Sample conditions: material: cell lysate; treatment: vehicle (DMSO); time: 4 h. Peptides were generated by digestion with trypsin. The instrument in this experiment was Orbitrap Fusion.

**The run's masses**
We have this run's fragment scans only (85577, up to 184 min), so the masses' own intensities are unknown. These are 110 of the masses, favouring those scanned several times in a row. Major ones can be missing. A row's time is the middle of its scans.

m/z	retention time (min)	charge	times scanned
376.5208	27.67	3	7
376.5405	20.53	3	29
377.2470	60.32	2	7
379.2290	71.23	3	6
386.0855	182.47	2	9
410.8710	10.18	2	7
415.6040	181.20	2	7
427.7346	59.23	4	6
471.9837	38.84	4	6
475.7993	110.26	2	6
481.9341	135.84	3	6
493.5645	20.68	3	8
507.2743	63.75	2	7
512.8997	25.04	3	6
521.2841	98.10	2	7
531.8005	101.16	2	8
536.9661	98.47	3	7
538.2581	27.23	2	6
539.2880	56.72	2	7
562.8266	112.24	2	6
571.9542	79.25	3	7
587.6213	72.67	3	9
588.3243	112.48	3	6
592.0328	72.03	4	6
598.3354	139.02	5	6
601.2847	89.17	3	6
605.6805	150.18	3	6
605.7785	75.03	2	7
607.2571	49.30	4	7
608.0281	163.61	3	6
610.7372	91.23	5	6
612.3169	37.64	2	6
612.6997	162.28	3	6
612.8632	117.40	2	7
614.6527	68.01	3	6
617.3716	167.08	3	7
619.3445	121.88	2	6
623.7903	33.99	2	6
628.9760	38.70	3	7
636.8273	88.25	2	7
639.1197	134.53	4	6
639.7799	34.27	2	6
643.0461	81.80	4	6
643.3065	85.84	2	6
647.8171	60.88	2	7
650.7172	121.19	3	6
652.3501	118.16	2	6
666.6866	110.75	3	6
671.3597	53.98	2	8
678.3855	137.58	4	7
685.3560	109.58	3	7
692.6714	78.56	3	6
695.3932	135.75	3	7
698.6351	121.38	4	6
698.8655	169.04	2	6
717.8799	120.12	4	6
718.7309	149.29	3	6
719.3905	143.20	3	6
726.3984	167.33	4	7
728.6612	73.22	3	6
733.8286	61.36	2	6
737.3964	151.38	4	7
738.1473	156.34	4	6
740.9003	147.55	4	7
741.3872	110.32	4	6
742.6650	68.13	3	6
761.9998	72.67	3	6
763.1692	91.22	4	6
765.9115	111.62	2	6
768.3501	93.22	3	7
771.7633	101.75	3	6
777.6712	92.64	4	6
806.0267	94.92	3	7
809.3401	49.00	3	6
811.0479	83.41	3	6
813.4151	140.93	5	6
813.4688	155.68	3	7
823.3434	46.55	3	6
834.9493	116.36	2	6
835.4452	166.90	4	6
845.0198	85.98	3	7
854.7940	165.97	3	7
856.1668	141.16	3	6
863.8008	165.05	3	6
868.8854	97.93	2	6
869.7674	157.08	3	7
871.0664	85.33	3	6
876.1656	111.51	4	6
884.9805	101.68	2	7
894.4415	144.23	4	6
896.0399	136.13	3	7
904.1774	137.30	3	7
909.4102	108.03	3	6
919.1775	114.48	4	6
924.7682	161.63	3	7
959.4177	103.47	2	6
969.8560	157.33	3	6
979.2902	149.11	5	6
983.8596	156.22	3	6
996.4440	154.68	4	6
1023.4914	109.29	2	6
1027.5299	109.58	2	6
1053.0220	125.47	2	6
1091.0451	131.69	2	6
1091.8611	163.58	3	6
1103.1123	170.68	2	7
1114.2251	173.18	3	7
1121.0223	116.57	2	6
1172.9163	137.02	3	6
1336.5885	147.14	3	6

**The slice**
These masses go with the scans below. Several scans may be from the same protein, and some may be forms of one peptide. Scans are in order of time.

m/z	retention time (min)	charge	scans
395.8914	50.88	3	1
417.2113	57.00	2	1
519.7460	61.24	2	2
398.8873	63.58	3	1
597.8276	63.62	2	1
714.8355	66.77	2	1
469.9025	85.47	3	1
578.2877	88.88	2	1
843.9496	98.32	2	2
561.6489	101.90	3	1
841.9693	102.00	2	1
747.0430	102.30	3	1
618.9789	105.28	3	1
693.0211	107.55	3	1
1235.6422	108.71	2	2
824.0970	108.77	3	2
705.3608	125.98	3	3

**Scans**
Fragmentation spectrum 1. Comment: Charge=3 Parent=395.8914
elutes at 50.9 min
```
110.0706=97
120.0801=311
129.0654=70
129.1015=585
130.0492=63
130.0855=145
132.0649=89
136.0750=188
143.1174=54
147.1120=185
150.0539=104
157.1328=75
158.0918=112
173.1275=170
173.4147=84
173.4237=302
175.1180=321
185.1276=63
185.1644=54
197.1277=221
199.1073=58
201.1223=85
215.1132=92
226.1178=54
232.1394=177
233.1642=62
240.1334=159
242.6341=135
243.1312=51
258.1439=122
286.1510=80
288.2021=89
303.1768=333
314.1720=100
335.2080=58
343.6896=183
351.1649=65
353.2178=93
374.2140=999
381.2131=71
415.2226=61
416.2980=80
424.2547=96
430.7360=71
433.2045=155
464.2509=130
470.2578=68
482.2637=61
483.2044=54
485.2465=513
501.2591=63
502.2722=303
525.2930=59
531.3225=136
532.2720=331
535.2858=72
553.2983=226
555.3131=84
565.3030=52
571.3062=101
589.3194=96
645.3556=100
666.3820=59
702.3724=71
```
Interpretation: EKLAELQAAGR
Confidence: 99%
Protein: Lysine--tRNA ligase (lysS, C0D2S7, [Clostridium] asparagiforme)
Fragment ions: 129.07 (internal AG), 157.13 (internal LA-CO), 158.09 (y1-NH3), 175.12 (y1), 185.13 (internal LA), 215.11 (y2-NH3), 232.14 (y2), 240.13 (b2-H2O), 243.13 (internal EL), 258.14 (b2), 286.15 (y3-NH3), 303.18 (y3), 314.17 (internal LAE), 353.22 (b3-H2O), 374.21 (y4), 424.25 (b4-H2O), 485.25 (y5-NH3), 502.27 (y5), 553.30 (b5-H2O), 571.31 (b5), 666.38 (b6-H2O)

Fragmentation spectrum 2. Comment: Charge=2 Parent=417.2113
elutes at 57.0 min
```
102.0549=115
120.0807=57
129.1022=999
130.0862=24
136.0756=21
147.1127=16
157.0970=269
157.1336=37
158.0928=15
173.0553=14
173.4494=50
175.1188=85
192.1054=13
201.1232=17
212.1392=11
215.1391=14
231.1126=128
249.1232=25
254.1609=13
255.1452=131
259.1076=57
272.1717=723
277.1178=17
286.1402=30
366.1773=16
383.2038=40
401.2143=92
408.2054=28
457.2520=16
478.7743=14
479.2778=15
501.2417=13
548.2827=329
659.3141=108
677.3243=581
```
Interpretation: GVEFEPR
Confidence: 99%
Protein: Lysine--tRNA ligase (lysS, C0D2S7, [Clostridium] asparagiforme)
Fragment ions: 102.05 (imm(E)), 120.08 (imm(F)), 129.10 (a2), 157.10 (b2), 158.09 (y1-NH3), 175.12 (y1), 249.12 (internal EF-CO), 254.16 (y2-H2O), 255.15 (y2-NH3), 259.11 (internal EF-H2O), 272.17 (y2), 277.12 (internal EF), 286.14 (b3), 383.20 (y3-H2O), 401.21 (y3), 408.21 (prec-H2O²⁺), 548.28 (y4), 677.32 (y5)

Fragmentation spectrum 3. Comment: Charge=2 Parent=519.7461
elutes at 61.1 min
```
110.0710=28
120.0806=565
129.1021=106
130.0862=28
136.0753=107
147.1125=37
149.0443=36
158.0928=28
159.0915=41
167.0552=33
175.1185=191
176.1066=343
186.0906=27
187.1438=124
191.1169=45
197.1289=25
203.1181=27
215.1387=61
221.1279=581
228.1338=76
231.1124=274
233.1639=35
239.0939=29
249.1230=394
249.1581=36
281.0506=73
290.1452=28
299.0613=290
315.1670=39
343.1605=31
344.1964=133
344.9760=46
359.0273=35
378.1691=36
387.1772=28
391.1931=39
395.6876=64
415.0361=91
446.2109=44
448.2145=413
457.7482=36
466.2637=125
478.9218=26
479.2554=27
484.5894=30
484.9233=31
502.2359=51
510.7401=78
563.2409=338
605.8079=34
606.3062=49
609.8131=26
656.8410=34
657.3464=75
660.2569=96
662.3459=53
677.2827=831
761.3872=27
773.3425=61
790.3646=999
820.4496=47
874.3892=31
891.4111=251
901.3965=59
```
Interpretation: FTLNDGTDR
Confidence: 99%
Protein: Lysine--tRNA ligase (lysS, C0D2S7, [Clostridium] asparagiforme)
Fragment ions: 120.08 (imm(F)), 158.09 (y1-NH3), 175.12 (y1), 187.14 (internal TL-CO), 197.13 (internal TL-H2O), 215.14 (internal TL), 221.13 (a2), 228.13 (internal LN), 231.11 (b2-H2O), 249.12 (b2), 290.15 (y2), 343.16 (internal LND), 344.20 (b3-H2O), 387.18 (y7-NH3²⁺), 391.19 (y3), 395.69 (y7²⁺), 446.21 (y8²⁺), 448.21 (y4), 510.74 (prec-H2O²⁺), 563.24 (y5), 660.26 (y6-NH3), 677.28 (y6), 773.34 (y7-NH3), 790.36 (y7), 874.39 (y8-NH3), 891.41 (y8)

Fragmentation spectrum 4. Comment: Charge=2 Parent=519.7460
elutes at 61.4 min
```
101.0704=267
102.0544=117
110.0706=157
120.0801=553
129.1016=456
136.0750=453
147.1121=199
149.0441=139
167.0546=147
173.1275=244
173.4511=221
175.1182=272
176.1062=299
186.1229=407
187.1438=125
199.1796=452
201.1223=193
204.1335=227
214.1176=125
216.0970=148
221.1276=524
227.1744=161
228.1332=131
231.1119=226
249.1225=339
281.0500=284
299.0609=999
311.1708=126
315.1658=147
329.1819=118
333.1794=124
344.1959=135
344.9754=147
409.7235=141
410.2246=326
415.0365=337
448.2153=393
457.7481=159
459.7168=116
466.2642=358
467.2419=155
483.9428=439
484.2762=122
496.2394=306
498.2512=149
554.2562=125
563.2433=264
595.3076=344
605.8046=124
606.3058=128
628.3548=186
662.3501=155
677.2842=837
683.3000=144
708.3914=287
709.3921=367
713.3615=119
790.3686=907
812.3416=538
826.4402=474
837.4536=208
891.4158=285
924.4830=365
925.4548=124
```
Same precursor as scan 3 and at about the same time. Shared peaks include that scan's b2, y1, y4, y5, y6, y7 and y8.
Interpretation: FTLNDGTDR
Confidence: 99%
Protein: Lysine--tRNA ligase (lysS, C0D2S7, [Clostridium] asparagiforme)
Fragment ions: 120.08 (imm(F)), 175.12 (y1), 216.10 (y4-NH3²⁺), 221.13 (a2), 231.11 (b2-H2O), 249.12 (b2), 311.17 (internal TLN-H2O), 329.18 (internal TLN), 344.20 (b3-H2O), 448.22 (y4), 563.24 (y5), 677.28 (y6), 790.37 (y7), 891.42 (y8)

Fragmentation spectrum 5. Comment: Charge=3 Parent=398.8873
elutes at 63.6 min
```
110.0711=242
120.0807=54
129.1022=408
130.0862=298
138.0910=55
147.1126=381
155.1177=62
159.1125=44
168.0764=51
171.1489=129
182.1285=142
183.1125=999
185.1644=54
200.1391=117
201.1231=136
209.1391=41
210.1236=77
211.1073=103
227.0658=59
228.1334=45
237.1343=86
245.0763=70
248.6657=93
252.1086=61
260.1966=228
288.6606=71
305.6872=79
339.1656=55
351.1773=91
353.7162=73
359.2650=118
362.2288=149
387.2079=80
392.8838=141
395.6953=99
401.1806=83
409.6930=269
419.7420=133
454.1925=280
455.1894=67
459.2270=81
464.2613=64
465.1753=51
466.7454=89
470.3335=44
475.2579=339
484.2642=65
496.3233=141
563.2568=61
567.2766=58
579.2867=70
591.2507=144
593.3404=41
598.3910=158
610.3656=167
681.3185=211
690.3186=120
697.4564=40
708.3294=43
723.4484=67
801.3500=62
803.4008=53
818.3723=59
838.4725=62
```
Interpretation: QVEDLNHVLK
Confidence: 99%
Protein: Lysine--tRNA ligase (lysS, C0D2S7, [Clostridium] asparagiforme)
Fragment ions: 110.07 (imm(H)), 129.10 (y1-H2O), 130.09 (y1-NH3), 147.11 (y1), 200.14 (a2), 209.14 (internal HV-CO), 210.12 (b2-H2O), 211.11 (b2-NH3), 227.07 (internal ED-H2O), 228.13 (b2), 237.13 (internal HV), 245.08 (internal ED), 248.67 (y4²⁺), 252.11 (internal NH), 260.20 (y2), 305.69 (y5²⁺), 339.17 (b3-H2O), 351.18 (internal NHV), 353.72 (y6-NH3²⁺), 359.27 (y3), 362.23 (y6²⁺), 392.88 (prec-H2O³⁺), 409.69 (b7-H2O²⁺), 419.74 (y7²⁺), 454.19 (b4-H2O), 459.23 (b8-H2O²⁺), 464.26 (internal LNHV), 475.26 (y8-H2O²⁺), 484.26 (y8²⁺), 496.32 (y4), 567.28 (b5-H2O), 593.34 (y5-NH3), 610.37 (y5), 681.32 (b6-H2O), 723.45 (y6), 818.37 (b7-H2O), 838.47 (y7)

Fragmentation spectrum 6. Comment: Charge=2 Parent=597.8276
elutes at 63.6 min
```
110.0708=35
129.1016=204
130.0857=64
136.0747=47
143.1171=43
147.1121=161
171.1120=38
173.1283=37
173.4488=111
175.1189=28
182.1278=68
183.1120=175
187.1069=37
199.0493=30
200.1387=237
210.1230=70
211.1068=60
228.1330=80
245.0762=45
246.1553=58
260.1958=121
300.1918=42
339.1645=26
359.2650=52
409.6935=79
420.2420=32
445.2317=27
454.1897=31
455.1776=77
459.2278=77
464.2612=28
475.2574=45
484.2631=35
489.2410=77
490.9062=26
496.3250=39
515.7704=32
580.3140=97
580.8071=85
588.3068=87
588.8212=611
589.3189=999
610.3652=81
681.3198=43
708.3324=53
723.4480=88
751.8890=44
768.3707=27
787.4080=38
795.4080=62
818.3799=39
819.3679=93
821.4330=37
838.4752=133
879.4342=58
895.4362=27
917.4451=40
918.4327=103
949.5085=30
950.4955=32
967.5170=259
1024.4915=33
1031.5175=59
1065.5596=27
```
Same neutral mass as scan 5, in a different charge state and at about the same time. Shared peaks include that scan's y1, y2, y3, y4, y5, y6, y7 and y8²⁺.
Interpretation: QVEDLNHVLK
Confidence: 99%
Protein: Lysine--tRNA ligase (lysS, C0D2S7, [Clostridium] asparagiforme)
Fragment ions: 110.07 (imm(H)), 129.10 (y1-H2O), 130.09 (y1-NH3), 147.11 (y1), 200.14 (a2), 210.12 (b2-H2O), 211.11 (b2-NH3), 228.13 (b2), 245.08 (internal ED), 260.20 (y2), 339.16 (b3-H2O), 359.27 (y3), 409.69 (b7-H2O²⁺), 454.19 (b4-H2O), 455.18 (b4-NH3), 459.23 (b8-H2O²⁺), 464.26 (internal LNHV), 475.26 (y8-H2O²⁺), 484.26 (y8²⁺), 496.33 (y4), 515.77 (b9-H2O²⁺), 588.82 (prec-H2O²⁺), 610.37 (y5), 681.32 (b6-H2O), 723.45 (y6), 818.38 (b7-H2O), 819.37 (b7-NH3), 838.48 (y7), 917.45 (b8-H2O), 918.43 (b8-NH3), 949.51 (y8-H2O), 950.50 (y8-NH3), 967.52 (y8), 1031.52 (b9-NH3)

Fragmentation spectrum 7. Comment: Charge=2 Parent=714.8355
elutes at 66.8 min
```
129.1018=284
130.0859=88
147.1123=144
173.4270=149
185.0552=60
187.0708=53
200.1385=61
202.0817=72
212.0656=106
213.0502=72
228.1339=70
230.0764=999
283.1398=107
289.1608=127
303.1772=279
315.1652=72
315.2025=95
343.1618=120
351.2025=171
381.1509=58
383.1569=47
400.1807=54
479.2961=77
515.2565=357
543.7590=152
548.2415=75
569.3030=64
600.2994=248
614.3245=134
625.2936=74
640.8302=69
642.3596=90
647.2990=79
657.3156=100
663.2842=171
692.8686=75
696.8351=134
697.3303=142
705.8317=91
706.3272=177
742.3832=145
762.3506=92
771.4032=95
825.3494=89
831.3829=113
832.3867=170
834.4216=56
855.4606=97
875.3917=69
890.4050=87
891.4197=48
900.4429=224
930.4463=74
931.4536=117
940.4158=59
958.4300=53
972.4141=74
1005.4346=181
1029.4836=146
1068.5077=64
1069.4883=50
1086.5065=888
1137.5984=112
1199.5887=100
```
Interpretation: DNIGEEEYKGFK
Confidence: 99%
Protein: Lysine--tRNA ligase (lysS, C0D2S7, [Clostridium] asparagiforme)
Fragment ions: 129.10 (y1-H2O), 130.09 (y1-NH3), 147.11 (y1), 187.07 (internal GE), 200.14 (internal NI-CO), 202.08 (a2), 212.07 (b2-H2O), 213.05 (b2-NH3), 228.13 (internal NI), 230.08 (b2), 315.17 (a3), 343.16 (b3), 351.20 (y3), 383.16 (b4-NH3), 400.18 (b4), 479.30 (y4), 543.76 (y9²⁺), 600.30 (y10²⁺), 642.36 (y5), 657.32 (y11²⁺), 705.83 (prec-H2O²⁺), 706.33 (prec-NH3²⁺), 771.40 (y6), 900.44 (y7), 1029.48 (y8), 1068.51 (y9-H2O), 1069.49 (y9-NH3), 1086.51 (y9), 1199.59 (y10)
Further peaks fit a co-eluting peptide: HQDPGQVQDPGQLQVPDQR/3 at m/z 714.68, with 303.18 (y2), 381.15 (b3), 515.26 (y4), 614.32 (y5), 663.28 (b6), 742.38 (y6), 762.35 (b7), 855.46 (y7), 890.41 (b8), 1005.43 (b9), 1137.60 (y10)

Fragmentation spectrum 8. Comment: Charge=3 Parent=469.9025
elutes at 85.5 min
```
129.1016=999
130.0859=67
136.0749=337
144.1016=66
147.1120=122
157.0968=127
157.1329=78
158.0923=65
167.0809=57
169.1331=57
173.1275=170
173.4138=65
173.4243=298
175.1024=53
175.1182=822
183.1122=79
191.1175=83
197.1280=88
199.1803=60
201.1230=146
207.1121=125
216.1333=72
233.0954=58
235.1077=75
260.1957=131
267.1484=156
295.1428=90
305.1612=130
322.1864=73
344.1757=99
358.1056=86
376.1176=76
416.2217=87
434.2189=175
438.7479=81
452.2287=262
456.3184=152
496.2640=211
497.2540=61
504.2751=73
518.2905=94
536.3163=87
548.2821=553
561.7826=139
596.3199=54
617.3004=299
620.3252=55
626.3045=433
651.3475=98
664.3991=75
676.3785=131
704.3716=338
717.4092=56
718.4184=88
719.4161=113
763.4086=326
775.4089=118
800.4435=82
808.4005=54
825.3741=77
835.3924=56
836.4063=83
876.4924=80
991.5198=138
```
Interpretation: GVEMDLSKPFER
Confidence: 98%
Protein: Lysine--tRNA ligase (lysS, C0D2S7, [Clostridium] asparagiforme)
Fragment ions: 129.10 (a2), 157.10 (b2), 158.09 (y1-NH3), 173.13 (internal LS-CO), 175.12 (y1), 183.11 (internal LS-H2O), 201.12 (internal LS), 216.13 (internal SK), 358.11 (internal EMD-H2O), 376.12 (internal EMD), 438.75 (y7²⁺), 496.26 (y8²⁺), 548.28 (y4), 561.78 (y9²⁺), 626.30 (y10²⁺), 676.38 (y5), 763.41 (y6), 876.49 (y7), 991.52 (y8)

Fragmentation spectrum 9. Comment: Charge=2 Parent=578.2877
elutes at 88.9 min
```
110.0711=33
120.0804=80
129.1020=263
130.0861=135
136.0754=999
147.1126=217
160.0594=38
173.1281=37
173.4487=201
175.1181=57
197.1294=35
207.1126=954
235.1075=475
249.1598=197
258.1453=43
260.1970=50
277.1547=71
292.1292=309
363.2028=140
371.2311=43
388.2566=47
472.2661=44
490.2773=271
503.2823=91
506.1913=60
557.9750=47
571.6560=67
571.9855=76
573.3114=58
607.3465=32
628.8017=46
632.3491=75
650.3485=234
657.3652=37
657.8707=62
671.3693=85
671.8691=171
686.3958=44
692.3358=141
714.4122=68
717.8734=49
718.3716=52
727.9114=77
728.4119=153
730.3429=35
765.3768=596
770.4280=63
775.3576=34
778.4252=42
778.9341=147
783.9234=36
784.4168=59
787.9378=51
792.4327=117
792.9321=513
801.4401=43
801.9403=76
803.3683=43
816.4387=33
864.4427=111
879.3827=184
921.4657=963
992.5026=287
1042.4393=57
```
Interpretation: YAGVDFDQIK
Confidence: 99%
Protein: Lysine--tRNA ligase (lysS, C0D2S7, [Clostridium] asparagiforme)
Fragment ions: 120.08 (imm(F)), 129.10 (y1-H2O), 130.09 (y1-NH3), 136.08 (imm(Y)), 147.11 (y1), 207.11 (a2), 235.11 (b2), 260.20 (y2), 292.13 (b3), 371.23 (y3-NH3), 388.26 (y3), 503.28 (y4), 506.19 (internal DFDQ), 650.35 (y5), 765.38 (y6), 864.44 (y7), 921.47 (y8), 992.50 (y9)

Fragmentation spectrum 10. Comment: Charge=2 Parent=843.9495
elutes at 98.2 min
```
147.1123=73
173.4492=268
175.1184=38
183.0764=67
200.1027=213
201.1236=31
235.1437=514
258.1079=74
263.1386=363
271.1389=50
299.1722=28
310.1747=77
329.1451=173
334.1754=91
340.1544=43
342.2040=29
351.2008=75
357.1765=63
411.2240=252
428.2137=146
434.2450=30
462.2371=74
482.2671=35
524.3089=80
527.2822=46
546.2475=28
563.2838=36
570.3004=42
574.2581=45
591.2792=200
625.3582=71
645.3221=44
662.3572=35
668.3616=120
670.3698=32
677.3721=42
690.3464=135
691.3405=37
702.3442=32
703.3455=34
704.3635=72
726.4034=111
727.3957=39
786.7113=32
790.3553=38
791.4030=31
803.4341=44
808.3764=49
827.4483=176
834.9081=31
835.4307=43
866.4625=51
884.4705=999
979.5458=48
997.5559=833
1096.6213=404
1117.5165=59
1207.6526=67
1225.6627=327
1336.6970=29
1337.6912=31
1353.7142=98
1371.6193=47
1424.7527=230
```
Interpretation: YVAQEVLGTTTITYK
Confidence: 99%
Protein: Lysine--tRNA ligase (lysS, C0D2S7, [Clostridium] asparagiforme)
Fragment ions: 147.11 (y1), 200.10 (internal AQ), 235.14 (a2), 258.11 (internal QE), 263.14 (b2), 299.17 (internal VAQ), 310.17 (y2), 329.15 (internal AQE), 334.18 (b3), 342.20 (internal EVL), 357.18 (internal QEV), 411.22 (y3), 428.21 (internal VAQE), 462.24 (b4), 524.31 (y4), 563.28 (a5), 574.26 (b5-NH3), 591.28 (b5), 625.36 (y5), 668.36 (y12-H2O²⁺), 677.37 (y12²⁺), 690.35 (b6), 704.36 (y13-NH3²⁺), 726.40 (y6), 803.43 (b7), 827.45 (y7), 835.43 (prec-NH3²⁺), 866.46 (y8-H2O), 884.47 (y8), 979.55 (y9-H2O), 997.56 (y9), 1096.62 (y10), 1207.65 (y11-H2O), 1225.66 (y11), 1336.70 (y12-NH3), 1337.69 (y12-NH3 M+1), 1353.71 (y12), 1424.75 (y13)

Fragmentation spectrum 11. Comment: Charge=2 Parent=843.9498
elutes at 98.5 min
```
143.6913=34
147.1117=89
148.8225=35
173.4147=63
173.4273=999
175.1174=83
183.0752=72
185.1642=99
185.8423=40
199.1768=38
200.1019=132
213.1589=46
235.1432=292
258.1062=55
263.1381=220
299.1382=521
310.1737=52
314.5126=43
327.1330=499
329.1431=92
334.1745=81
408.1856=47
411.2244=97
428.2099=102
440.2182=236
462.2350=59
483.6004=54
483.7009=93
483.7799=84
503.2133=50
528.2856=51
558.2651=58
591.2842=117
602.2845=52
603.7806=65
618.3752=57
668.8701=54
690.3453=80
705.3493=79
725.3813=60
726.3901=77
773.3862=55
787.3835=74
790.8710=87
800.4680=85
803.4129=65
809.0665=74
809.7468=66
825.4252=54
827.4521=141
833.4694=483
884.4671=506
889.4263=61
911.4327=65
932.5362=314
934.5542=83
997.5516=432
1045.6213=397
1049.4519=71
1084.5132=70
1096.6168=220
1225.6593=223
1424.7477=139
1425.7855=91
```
Same precursor as scan 10 and at about the same time. Shared peaks include scan 10's y3, y6, y7, y8, y9, y10, y11 and y13.
Interpretation: YVAQEVLGTTTITYK
Confidence: 99%
Protein: Lysine--tRNA ligase (lysS, C0D2S7, [Clostridium] asparagiforme)
Fragment ions: 147.11 (y1), 235.14 (a2), 263.14 (b2), 310.17 (y2), 329.14 (internal AQE), 334.17 (b3), 411.22 (y3), 428.21 (internal VAQE), 462.24 (b4), 591.28 (b5), 690.35 (b6), 726.39 (y6), 827.45 (y7), 884.47 (y8), 997.55 (y9), 1096.62 (y10), 1225.66 (y11), 1424.75 (y13)

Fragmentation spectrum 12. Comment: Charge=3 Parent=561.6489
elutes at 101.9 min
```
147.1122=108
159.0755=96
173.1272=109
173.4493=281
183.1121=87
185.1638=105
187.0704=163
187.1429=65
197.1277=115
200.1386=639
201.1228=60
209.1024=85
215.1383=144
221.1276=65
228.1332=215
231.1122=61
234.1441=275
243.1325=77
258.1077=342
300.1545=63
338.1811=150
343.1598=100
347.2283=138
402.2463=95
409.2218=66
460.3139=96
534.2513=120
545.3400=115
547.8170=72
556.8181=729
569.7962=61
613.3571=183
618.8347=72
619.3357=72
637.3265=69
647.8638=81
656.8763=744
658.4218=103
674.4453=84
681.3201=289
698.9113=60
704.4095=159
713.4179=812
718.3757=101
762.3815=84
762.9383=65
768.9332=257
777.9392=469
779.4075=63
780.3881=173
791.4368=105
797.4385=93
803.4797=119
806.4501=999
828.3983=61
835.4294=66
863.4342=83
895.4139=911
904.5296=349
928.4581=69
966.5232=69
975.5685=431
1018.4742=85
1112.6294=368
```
Interpretation: AGEISIHATELTLLSK
Confidence: 99%
Protein: Lysine--tRNA ligase (lysS, C0D2S7, [Clostridium] asparagiforme)
Fragment ions: 147.11 (y1), 159.08 (internal GE-CO), 173.13 (internal IS-CO), 183.11 (internal IS-H2O), 187.07 (internal GE), 187.14 (internal LT-CO), 197.13 (internal LT-H2O), 201.12 (internal IS), 209.10 (internal HA), 215.14 (internal LT), 234.14 (y2), 243.13 (internal EI), 258.11 (b3), 300.15 (internal GEI), 338.18 (internal SIH), 347.23 (y3), 402.25 (y7²⁺), 409.22 (internal SIHA), 460.31 (y4), 547.82 (y10-H2O²⁺), 556.82 (y10²⁺), 613.36 (y11²⁺), 656.88 (y12²⁺), 674.45 (y6), 704.41 (y13-H2O²⁺), 713.42 (y13²⁺), 768.93 (y14-H2O²⁺), 777.94 (y14²⁺), 779.41 (b8), 797.44 (y15-H2O²⁺), 803.48 (y7), 806.45 (y15²⁺), 904.53 (y8), 975.57 (y9), 1112.63 (y10)

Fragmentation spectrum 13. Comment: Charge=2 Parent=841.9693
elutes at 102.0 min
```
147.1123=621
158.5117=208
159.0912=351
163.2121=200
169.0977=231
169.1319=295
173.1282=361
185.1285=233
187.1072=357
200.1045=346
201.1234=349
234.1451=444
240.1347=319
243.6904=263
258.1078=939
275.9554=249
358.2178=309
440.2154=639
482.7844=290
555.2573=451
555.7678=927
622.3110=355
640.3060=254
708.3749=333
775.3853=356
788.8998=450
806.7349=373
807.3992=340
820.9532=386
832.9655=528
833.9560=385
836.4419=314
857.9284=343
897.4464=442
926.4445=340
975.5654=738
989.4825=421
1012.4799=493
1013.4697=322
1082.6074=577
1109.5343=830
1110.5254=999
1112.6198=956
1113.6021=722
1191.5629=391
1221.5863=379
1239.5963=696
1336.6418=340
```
Same neutral mass as scan 12, in a different charge state and at about the same time. The peaks in common include scan 12's b3, y1, y2, y9 and y10.
Interpretation: AGEISIHATELTLLSK
Confidence: 90%
Protein: Lysine--tRNA ligase (lysS, C0D2S7, [Clostridium] asparagiforme)
Fragment ions: 147.11 (y1), 234.15 (y2), 258.11 (b3), 440.22 (b5-H2O), 708.37 (b7), 832.97 (prec-H2O²⁺), 975.57 (y9), 1112.62 (y10)

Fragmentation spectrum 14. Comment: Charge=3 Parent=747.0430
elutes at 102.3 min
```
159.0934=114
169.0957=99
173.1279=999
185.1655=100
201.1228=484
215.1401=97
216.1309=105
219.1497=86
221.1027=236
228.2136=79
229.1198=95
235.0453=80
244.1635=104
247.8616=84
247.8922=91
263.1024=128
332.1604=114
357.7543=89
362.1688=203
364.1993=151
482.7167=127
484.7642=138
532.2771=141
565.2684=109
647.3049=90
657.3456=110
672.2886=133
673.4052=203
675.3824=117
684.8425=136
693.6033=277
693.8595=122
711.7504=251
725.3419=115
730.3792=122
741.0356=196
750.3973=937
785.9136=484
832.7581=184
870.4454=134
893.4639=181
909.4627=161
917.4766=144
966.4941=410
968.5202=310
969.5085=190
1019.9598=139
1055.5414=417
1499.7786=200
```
Interpretation: none found

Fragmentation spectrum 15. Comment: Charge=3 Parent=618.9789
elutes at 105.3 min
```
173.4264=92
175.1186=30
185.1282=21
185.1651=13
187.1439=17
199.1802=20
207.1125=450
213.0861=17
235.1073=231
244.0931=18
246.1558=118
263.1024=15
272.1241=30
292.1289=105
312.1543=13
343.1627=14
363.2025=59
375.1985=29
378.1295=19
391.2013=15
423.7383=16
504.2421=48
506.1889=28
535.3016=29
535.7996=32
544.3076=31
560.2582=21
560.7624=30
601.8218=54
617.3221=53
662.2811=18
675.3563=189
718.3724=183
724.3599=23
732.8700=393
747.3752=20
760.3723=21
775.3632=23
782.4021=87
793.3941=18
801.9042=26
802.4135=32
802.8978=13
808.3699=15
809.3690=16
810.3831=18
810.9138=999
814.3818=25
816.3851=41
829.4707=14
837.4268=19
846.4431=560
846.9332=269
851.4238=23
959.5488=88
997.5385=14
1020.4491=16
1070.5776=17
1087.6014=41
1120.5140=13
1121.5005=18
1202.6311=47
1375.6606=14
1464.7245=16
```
Against scan 9, this peptide measures about 699.35 Da heavier. Shared peaks include scan 9's b2 and b3. Moved by the same mass: that scan's y2 to 959.55 (y8 here), y3 to 1087.60 (y9 here), y4 to 1202.63 (y10 here), y6 to 1464.72 (y12 here).
Interpretation: YAGVDFDQIKTLEEAR
Confidence: 99%
Protein: Lysine--tRNA ligase (lysS, C0D2S7, [Clostridium] asparagiforme)
Fragment ions: 175.12 (y1), 207.11 (a2), 235.11 (b2), 244.09 (internal DQ), 246.16 (y2), 263.10 (internal DF), 272.12 (internal GVD), 292.13 (b3), 343.16 (internal AGVD), 363.20 (a4), 375.20 (y3), 378.13 (internal DFD), 391.20 (b4), 423.74 (y7²⁺), 504.24 (y4), 506.19 (internal DFDQ), 535.30 (y9-H2O²⁺), 535.80 (y9-NH3²⁺), 544.31 (y9²⁺), 601.82 (y10²⁺), 617.32 (y5), 675.36 (y11²⁺), 718.37 (y6), 724.36 (y12-NH3²⁺), 732.87 (y12²⁺), 782.40 (y13²⁺), 801.90 (y14-H2O²⁺), 810.91 (y14²⁺), 837.43 (y15-H2O²⁺), 959.55 (y8), 1070.58 (y9-NH3), 1087.60 (y9), 1202.63 (y10), 1464.72 (y12)

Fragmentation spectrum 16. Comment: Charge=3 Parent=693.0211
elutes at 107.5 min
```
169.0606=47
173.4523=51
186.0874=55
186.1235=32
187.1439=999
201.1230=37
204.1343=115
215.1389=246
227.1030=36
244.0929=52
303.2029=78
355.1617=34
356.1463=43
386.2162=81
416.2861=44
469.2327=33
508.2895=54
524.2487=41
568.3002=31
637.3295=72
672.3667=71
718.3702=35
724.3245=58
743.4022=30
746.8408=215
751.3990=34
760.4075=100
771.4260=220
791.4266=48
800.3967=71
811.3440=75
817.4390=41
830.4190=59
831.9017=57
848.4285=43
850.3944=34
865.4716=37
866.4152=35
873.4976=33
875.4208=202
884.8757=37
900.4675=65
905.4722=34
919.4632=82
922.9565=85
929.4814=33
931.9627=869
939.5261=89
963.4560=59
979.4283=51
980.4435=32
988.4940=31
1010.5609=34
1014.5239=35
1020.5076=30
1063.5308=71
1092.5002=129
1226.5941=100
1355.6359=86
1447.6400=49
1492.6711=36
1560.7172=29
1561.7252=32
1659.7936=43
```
Interpretation: TILSGIHEYYEPEELVGK
Confidence: 99%
Protein: Lysine--tRNA ligase (lysS, C0D2S7, [Clostridium] asparagiforme)
Fragment ions: 186.12 (y2-H2O), 187.14 (a2), 201.12 (internal LS), 204.13 (y2), 215.14 (b2), 227.10 (internal EP), 303.20 (y3), 356.15 (internal EPE), 386.22 (y7²⁺), 416.29 (y4), 469.23 (internal PEEL), 568.30 (internal PEELV), 771.43 (y7), 831.90 (y14²⁺), 866.42 (y15-H2O²⁺), 875.42 (y15²⁺), 900.47 (y8), 922.96 (y16-H2O²⁺), 931.96 (y16²⁺), 1014.52 (b9), 1063.53 (y9), 1226.59 (y10), 1355.64 (y11)

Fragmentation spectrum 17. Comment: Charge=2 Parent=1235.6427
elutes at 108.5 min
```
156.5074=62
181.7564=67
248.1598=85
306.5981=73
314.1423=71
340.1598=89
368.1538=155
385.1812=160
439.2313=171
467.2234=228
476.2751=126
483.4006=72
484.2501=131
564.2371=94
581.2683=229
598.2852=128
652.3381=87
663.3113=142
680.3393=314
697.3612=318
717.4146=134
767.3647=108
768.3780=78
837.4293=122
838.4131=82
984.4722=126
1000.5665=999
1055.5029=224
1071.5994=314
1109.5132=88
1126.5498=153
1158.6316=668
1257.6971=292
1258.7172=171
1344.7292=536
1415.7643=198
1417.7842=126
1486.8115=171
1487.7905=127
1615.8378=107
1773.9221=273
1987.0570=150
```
Interpretation: AGNAAVNVSAEAASVSAPSVQIDLTK
Confidence: 99%
Protein: Lysine--tRNA ligase (lysS, C0D2S7, [Clostridium] asparagiforme)
Fragment ions: 248.16 (y2), 314.14 (b4), 368.15 (b5-NH3), 385.18 (b5), 467.22 (b6-NH3), 476.28 (y4), 484.25 (b6), 581.27 (b7-NH3), 598.29 (b7), 680.34 (b8-NH3), 697.36 (b8), 717.41 (y6), 767.36 (b9-NH3), 837.43 (b10-H2O), 838.41 (b10-NH3), 984.47 (b11), 1000.57 (y9), 1055.50 (b12), 1071.60 (y10), 1109.51 (b13-NH3), 1126.55 (b13), 1158.63 (y11), 1257.70 (y12), 1344.73 (y13), 1415.76 (y14), 1486.81 (y15), 1615.84 (y16), 1773.92 (y18), 1987.06 (y20)

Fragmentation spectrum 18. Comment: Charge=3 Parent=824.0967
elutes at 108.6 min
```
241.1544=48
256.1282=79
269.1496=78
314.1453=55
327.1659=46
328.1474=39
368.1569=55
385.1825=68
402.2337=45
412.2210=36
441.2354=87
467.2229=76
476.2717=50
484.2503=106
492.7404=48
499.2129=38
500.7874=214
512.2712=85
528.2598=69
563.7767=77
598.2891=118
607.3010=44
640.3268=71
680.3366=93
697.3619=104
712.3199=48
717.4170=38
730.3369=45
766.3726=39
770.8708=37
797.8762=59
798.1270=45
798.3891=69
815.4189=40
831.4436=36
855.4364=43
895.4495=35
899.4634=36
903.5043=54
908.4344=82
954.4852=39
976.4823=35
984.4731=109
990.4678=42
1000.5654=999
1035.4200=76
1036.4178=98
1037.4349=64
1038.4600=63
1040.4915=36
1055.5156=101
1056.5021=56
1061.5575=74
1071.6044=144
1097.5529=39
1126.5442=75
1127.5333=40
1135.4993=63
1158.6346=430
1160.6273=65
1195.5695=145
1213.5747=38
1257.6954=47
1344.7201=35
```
The same neutral mass as scan 17, in a different charge state and at about the same time. The peaks in common include scan 17's b13, y4, y6, y9, y10, y11, y12 and y13.
Interpretation: AGNAAVNVSAEAASVSAPSVQIDLTK
Confidence: 99%
Protein: Lysine--tRNA ligase (lysS, C0D2S7, [Clostridium] asparagiforme)
Fragment ions: 256.13 (internal SAP), 314.15 (b4), 368.16 (b5-NH3), 385.18 (b5), 412.22 (internal PSVQ), 467.22 (b6-NH3), 476.27 (y4), 484.25 (b6), 500.79 (y9²⁺), 598.29 (b7), 640.33 (internal PSVQID), 680.34 (b8-NH3), 697.36 (b8), 717.42 (y6), 766.37 (b9-H2O), 855.44 (b10), 903.50 (y8), 984.47 (b11), 1000.57 (y9), 1055.52 (b12), 1071.60 (y10), 1126.54 (b13), 1158.63 (y11), 1195.57 (b14-H2O), 1213.57 (b14), 1257.70 (y12), 1344.72 (y13)

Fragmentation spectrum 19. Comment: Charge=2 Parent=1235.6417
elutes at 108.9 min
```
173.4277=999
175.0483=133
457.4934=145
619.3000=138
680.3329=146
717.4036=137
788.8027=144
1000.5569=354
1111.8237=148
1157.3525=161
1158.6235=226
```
The same neutral mass as scan 18, in a different charge state and at about the same time. The peaks in common include that scan's y6, y9 and y11.
Interpretation: AGNAAVNVSAEAASVSAPSVQIDLTK
Confidence: 60%
Other contenders: anything else 40%
Protein: Lysine--tRNA ligase (lysS, C0D2S7, [Clostridium] asparagiforme), if the peptide is right
Fragment ions: 680.33 (b8-NH3), 717.40 (y6), 1000.56 (y9), 1158.62 (y11)

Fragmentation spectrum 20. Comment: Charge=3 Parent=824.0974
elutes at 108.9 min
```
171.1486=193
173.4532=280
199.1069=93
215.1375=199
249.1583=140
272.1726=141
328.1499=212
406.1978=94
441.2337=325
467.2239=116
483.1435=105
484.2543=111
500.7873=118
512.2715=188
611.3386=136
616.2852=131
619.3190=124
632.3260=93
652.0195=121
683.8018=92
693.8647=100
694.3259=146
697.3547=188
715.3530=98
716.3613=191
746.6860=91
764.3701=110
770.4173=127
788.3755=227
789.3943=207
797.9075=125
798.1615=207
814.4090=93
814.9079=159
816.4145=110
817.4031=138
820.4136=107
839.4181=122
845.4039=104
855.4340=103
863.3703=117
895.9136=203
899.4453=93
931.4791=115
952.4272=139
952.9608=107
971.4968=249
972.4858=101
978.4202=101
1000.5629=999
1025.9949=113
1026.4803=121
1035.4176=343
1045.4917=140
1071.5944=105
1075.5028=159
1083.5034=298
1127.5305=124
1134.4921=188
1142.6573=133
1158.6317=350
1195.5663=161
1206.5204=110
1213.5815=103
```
The same neutral mass as scan 17, in a different charge state and at about the same time. Shared peaks include that scan's b6, b8, y9, y10 and y11.
Interpretation: AGNAAVNVSAEAASVSAPSVQIDLTK
Confidence: 90%
Protein: Lysine--tRNA ligase (lysS, C0D2S7, [Clostridium] asparagiforme)
Fragment ions: 467.22 (b6-NH3), 484.25 (b6), 500.79 (y9²⁺), 697.35 (b8), 855.43 (b10), 1000.56 (y9), 1071.59 (y10), 1158.63 (y11), 1195.57 (b14-H2O), 1213.58 (b14)

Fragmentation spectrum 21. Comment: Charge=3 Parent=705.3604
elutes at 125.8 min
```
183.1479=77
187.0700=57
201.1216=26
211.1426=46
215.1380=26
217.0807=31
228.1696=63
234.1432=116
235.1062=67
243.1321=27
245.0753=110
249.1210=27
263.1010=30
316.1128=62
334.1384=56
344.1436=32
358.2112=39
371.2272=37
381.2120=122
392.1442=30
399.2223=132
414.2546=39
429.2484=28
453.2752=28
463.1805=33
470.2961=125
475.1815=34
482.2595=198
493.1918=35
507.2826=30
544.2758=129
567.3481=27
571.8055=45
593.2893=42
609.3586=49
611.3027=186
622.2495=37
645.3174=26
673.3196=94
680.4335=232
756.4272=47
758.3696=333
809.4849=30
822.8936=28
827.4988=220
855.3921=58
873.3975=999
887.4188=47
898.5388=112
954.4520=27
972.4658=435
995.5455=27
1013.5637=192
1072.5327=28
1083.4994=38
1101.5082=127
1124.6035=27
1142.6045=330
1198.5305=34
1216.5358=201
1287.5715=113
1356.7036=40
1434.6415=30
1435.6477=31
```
Interpretation: VKIEPLFADEVDFETFSK
Confidence: 98%
Protein: Lysine--tRNA ligase (lysS, C0D2S7, [Clostridium] asparagiforme)
Fragment ions: 187.07 (internal AD), 211.14 (b2-NH3), 215.14 (internal IE-CO), 217.08 (internal DE-CO), 228.17 (b2), 234.14 (y2), 235.11 (internal FS), 243.13 (internal IE), 245.08 (internal DE), 249.12 (internal TF), 263.10 (internal DF), 316.11 (internal ADE), 334.14 (internal FAD), 344.14 (internal DEV), 358.21 (internal PLF), 371.23 (internal KIE), 381.21 (y3), 392.14 (internal DFE), 414.25 (b7²⁺), 429.25 (internal PLFA), 463.18 (internal FADE), 470.30 (b4), 482.26 (y4), 493.19 (internal DFET), 507.28 (b9²⁺), 544.28 (internal PLFAD), 567.35 (b5), 571.81 (b10²⁺), 593.29 (y5-H2O), 611.30 (y5), 673.32 (internal PLFADE), 680.43 (b6), 758.37 (y6), 809.48 (b7-H2O), 822.89 (y14²⁺), 827.50 (b7), 855.39 (y7-H2O), 873.40 (y7), 887.42 (y15²⁺), 898.54 (b8), 954.45 (y8-H2O), 972.47 (y8), 995.55 (b9-H2O), 1013.56 (b9), 1083.50 (y9-H2O), 1101.51 (y9), 1124.60 (b10-H2O), 1142.60 (b10), 1198.53 (y10-H2O), 1216.54 (y10), 1287.57 (y11), 1356.70 (b12), 1434.64 (y12), 1435.65 (y12 M+1)

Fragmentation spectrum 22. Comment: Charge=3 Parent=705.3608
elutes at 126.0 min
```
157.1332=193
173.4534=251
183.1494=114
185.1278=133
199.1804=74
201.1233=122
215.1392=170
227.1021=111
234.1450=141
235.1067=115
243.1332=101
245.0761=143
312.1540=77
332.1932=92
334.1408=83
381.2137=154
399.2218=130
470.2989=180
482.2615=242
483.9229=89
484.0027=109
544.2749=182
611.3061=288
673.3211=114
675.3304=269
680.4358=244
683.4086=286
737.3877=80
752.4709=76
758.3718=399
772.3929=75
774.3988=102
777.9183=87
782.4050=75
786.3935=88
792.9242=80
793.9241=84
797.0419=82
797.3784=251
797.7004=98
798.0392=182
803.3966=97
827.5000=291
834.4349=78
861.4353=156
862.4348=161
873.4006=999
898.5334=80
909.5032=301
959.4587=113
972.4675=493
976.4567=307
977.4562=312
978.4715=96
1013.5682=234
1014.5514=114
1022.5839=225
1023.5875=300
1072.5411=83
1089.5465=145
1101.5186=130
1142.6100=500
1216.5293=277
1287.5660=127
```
Same precursor as scan 21 and at about the same time. Recurring here: scan 21's y4, y5, y6, y7, y8, y9, y10 and y11.
Interpretation: VKIEPLFADEVDFETFSK
Confidence: 99%
Protein: Lysine--tRNA ligase (lysS, C0D2S7, [Clostridium] asparagiforme)
Fragment ions: 215.14 (internal IE-CO), 227.10 (internal EP), 234.15 (y2), 235.11 (internal FS), 243.13 (internal IE), 245.08 (internal DE), 334.14 (internal FAD), 381.21 (y3), 470.30 (b4), 482.26 (y4), 544.27 (internal PLFAD), 611.31 (y5), 673.32 (internal PLFADE), 680.44 (b6), 758.37 (y6), 827.50 (b7), 873.40 (y7), 898.53 (b8), 972.47 (y8), 1013.57 (b9), 1101.52 (y9), 1142.61 (b10), 1216.53 (y10), 1287.57 (y11)

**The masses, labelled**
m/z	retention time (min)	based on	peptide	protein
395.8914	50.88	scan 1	EKLAELQAAGR	lysS
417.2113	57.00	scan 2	GVEFEPR	lysS
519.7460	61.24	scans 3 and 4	FTLNDGTDR	lysS
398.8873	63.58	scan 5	QVEDLNHVLK	lysS
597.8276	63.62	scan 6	QVEDLNHVLK	lysS
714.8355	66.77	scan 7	DNIGEEEYKGFK	lysS
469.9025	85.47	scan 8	GVEMDLSKPFER	lysS
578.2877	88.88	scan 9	YAGVDFDQIK	lysS
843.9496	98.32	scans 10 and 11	YVAQEVLGTTTITYK	lysS
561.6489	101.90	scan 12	AGEISIHATELTLLSK	lysS
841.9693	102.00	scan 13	AGEISIHATELTLLSK	lysS
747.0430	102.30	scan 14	unassigned	-
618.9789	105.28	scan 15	YAGVDFDQIKTLEEAR	lysS
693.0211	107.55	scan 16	TILSGIHEYYEPEELVGK	lysS
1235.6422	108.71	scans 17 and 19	AGNAAVNVSAEAASVSAPSVQIDLTK	lysS
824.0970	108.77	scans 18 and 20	AGNAAVNVSAEAASVSAPSVQIDLTK	lysS
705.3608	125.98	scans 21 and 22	VKIEPLFADEVDFETFSK	lysS

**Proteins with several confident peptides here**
- Scans 1, 2, 3, 4, 5, 6, 7, 8, 9, 10, 11, 12, 13, 15, 16, 17, 18, 20, 21 and 22: 13 peptides of Lysine--tRNA ligase (lysS, C0D2S7, [Clostridium] asparagiforme). These scans cover residues 7-16, 20-30, 93-104, 123-138, 290-316, 326-341, 348-354, 502-545, 568-576 and 579-596 of its 647 residues. Scan 19 may belong here too.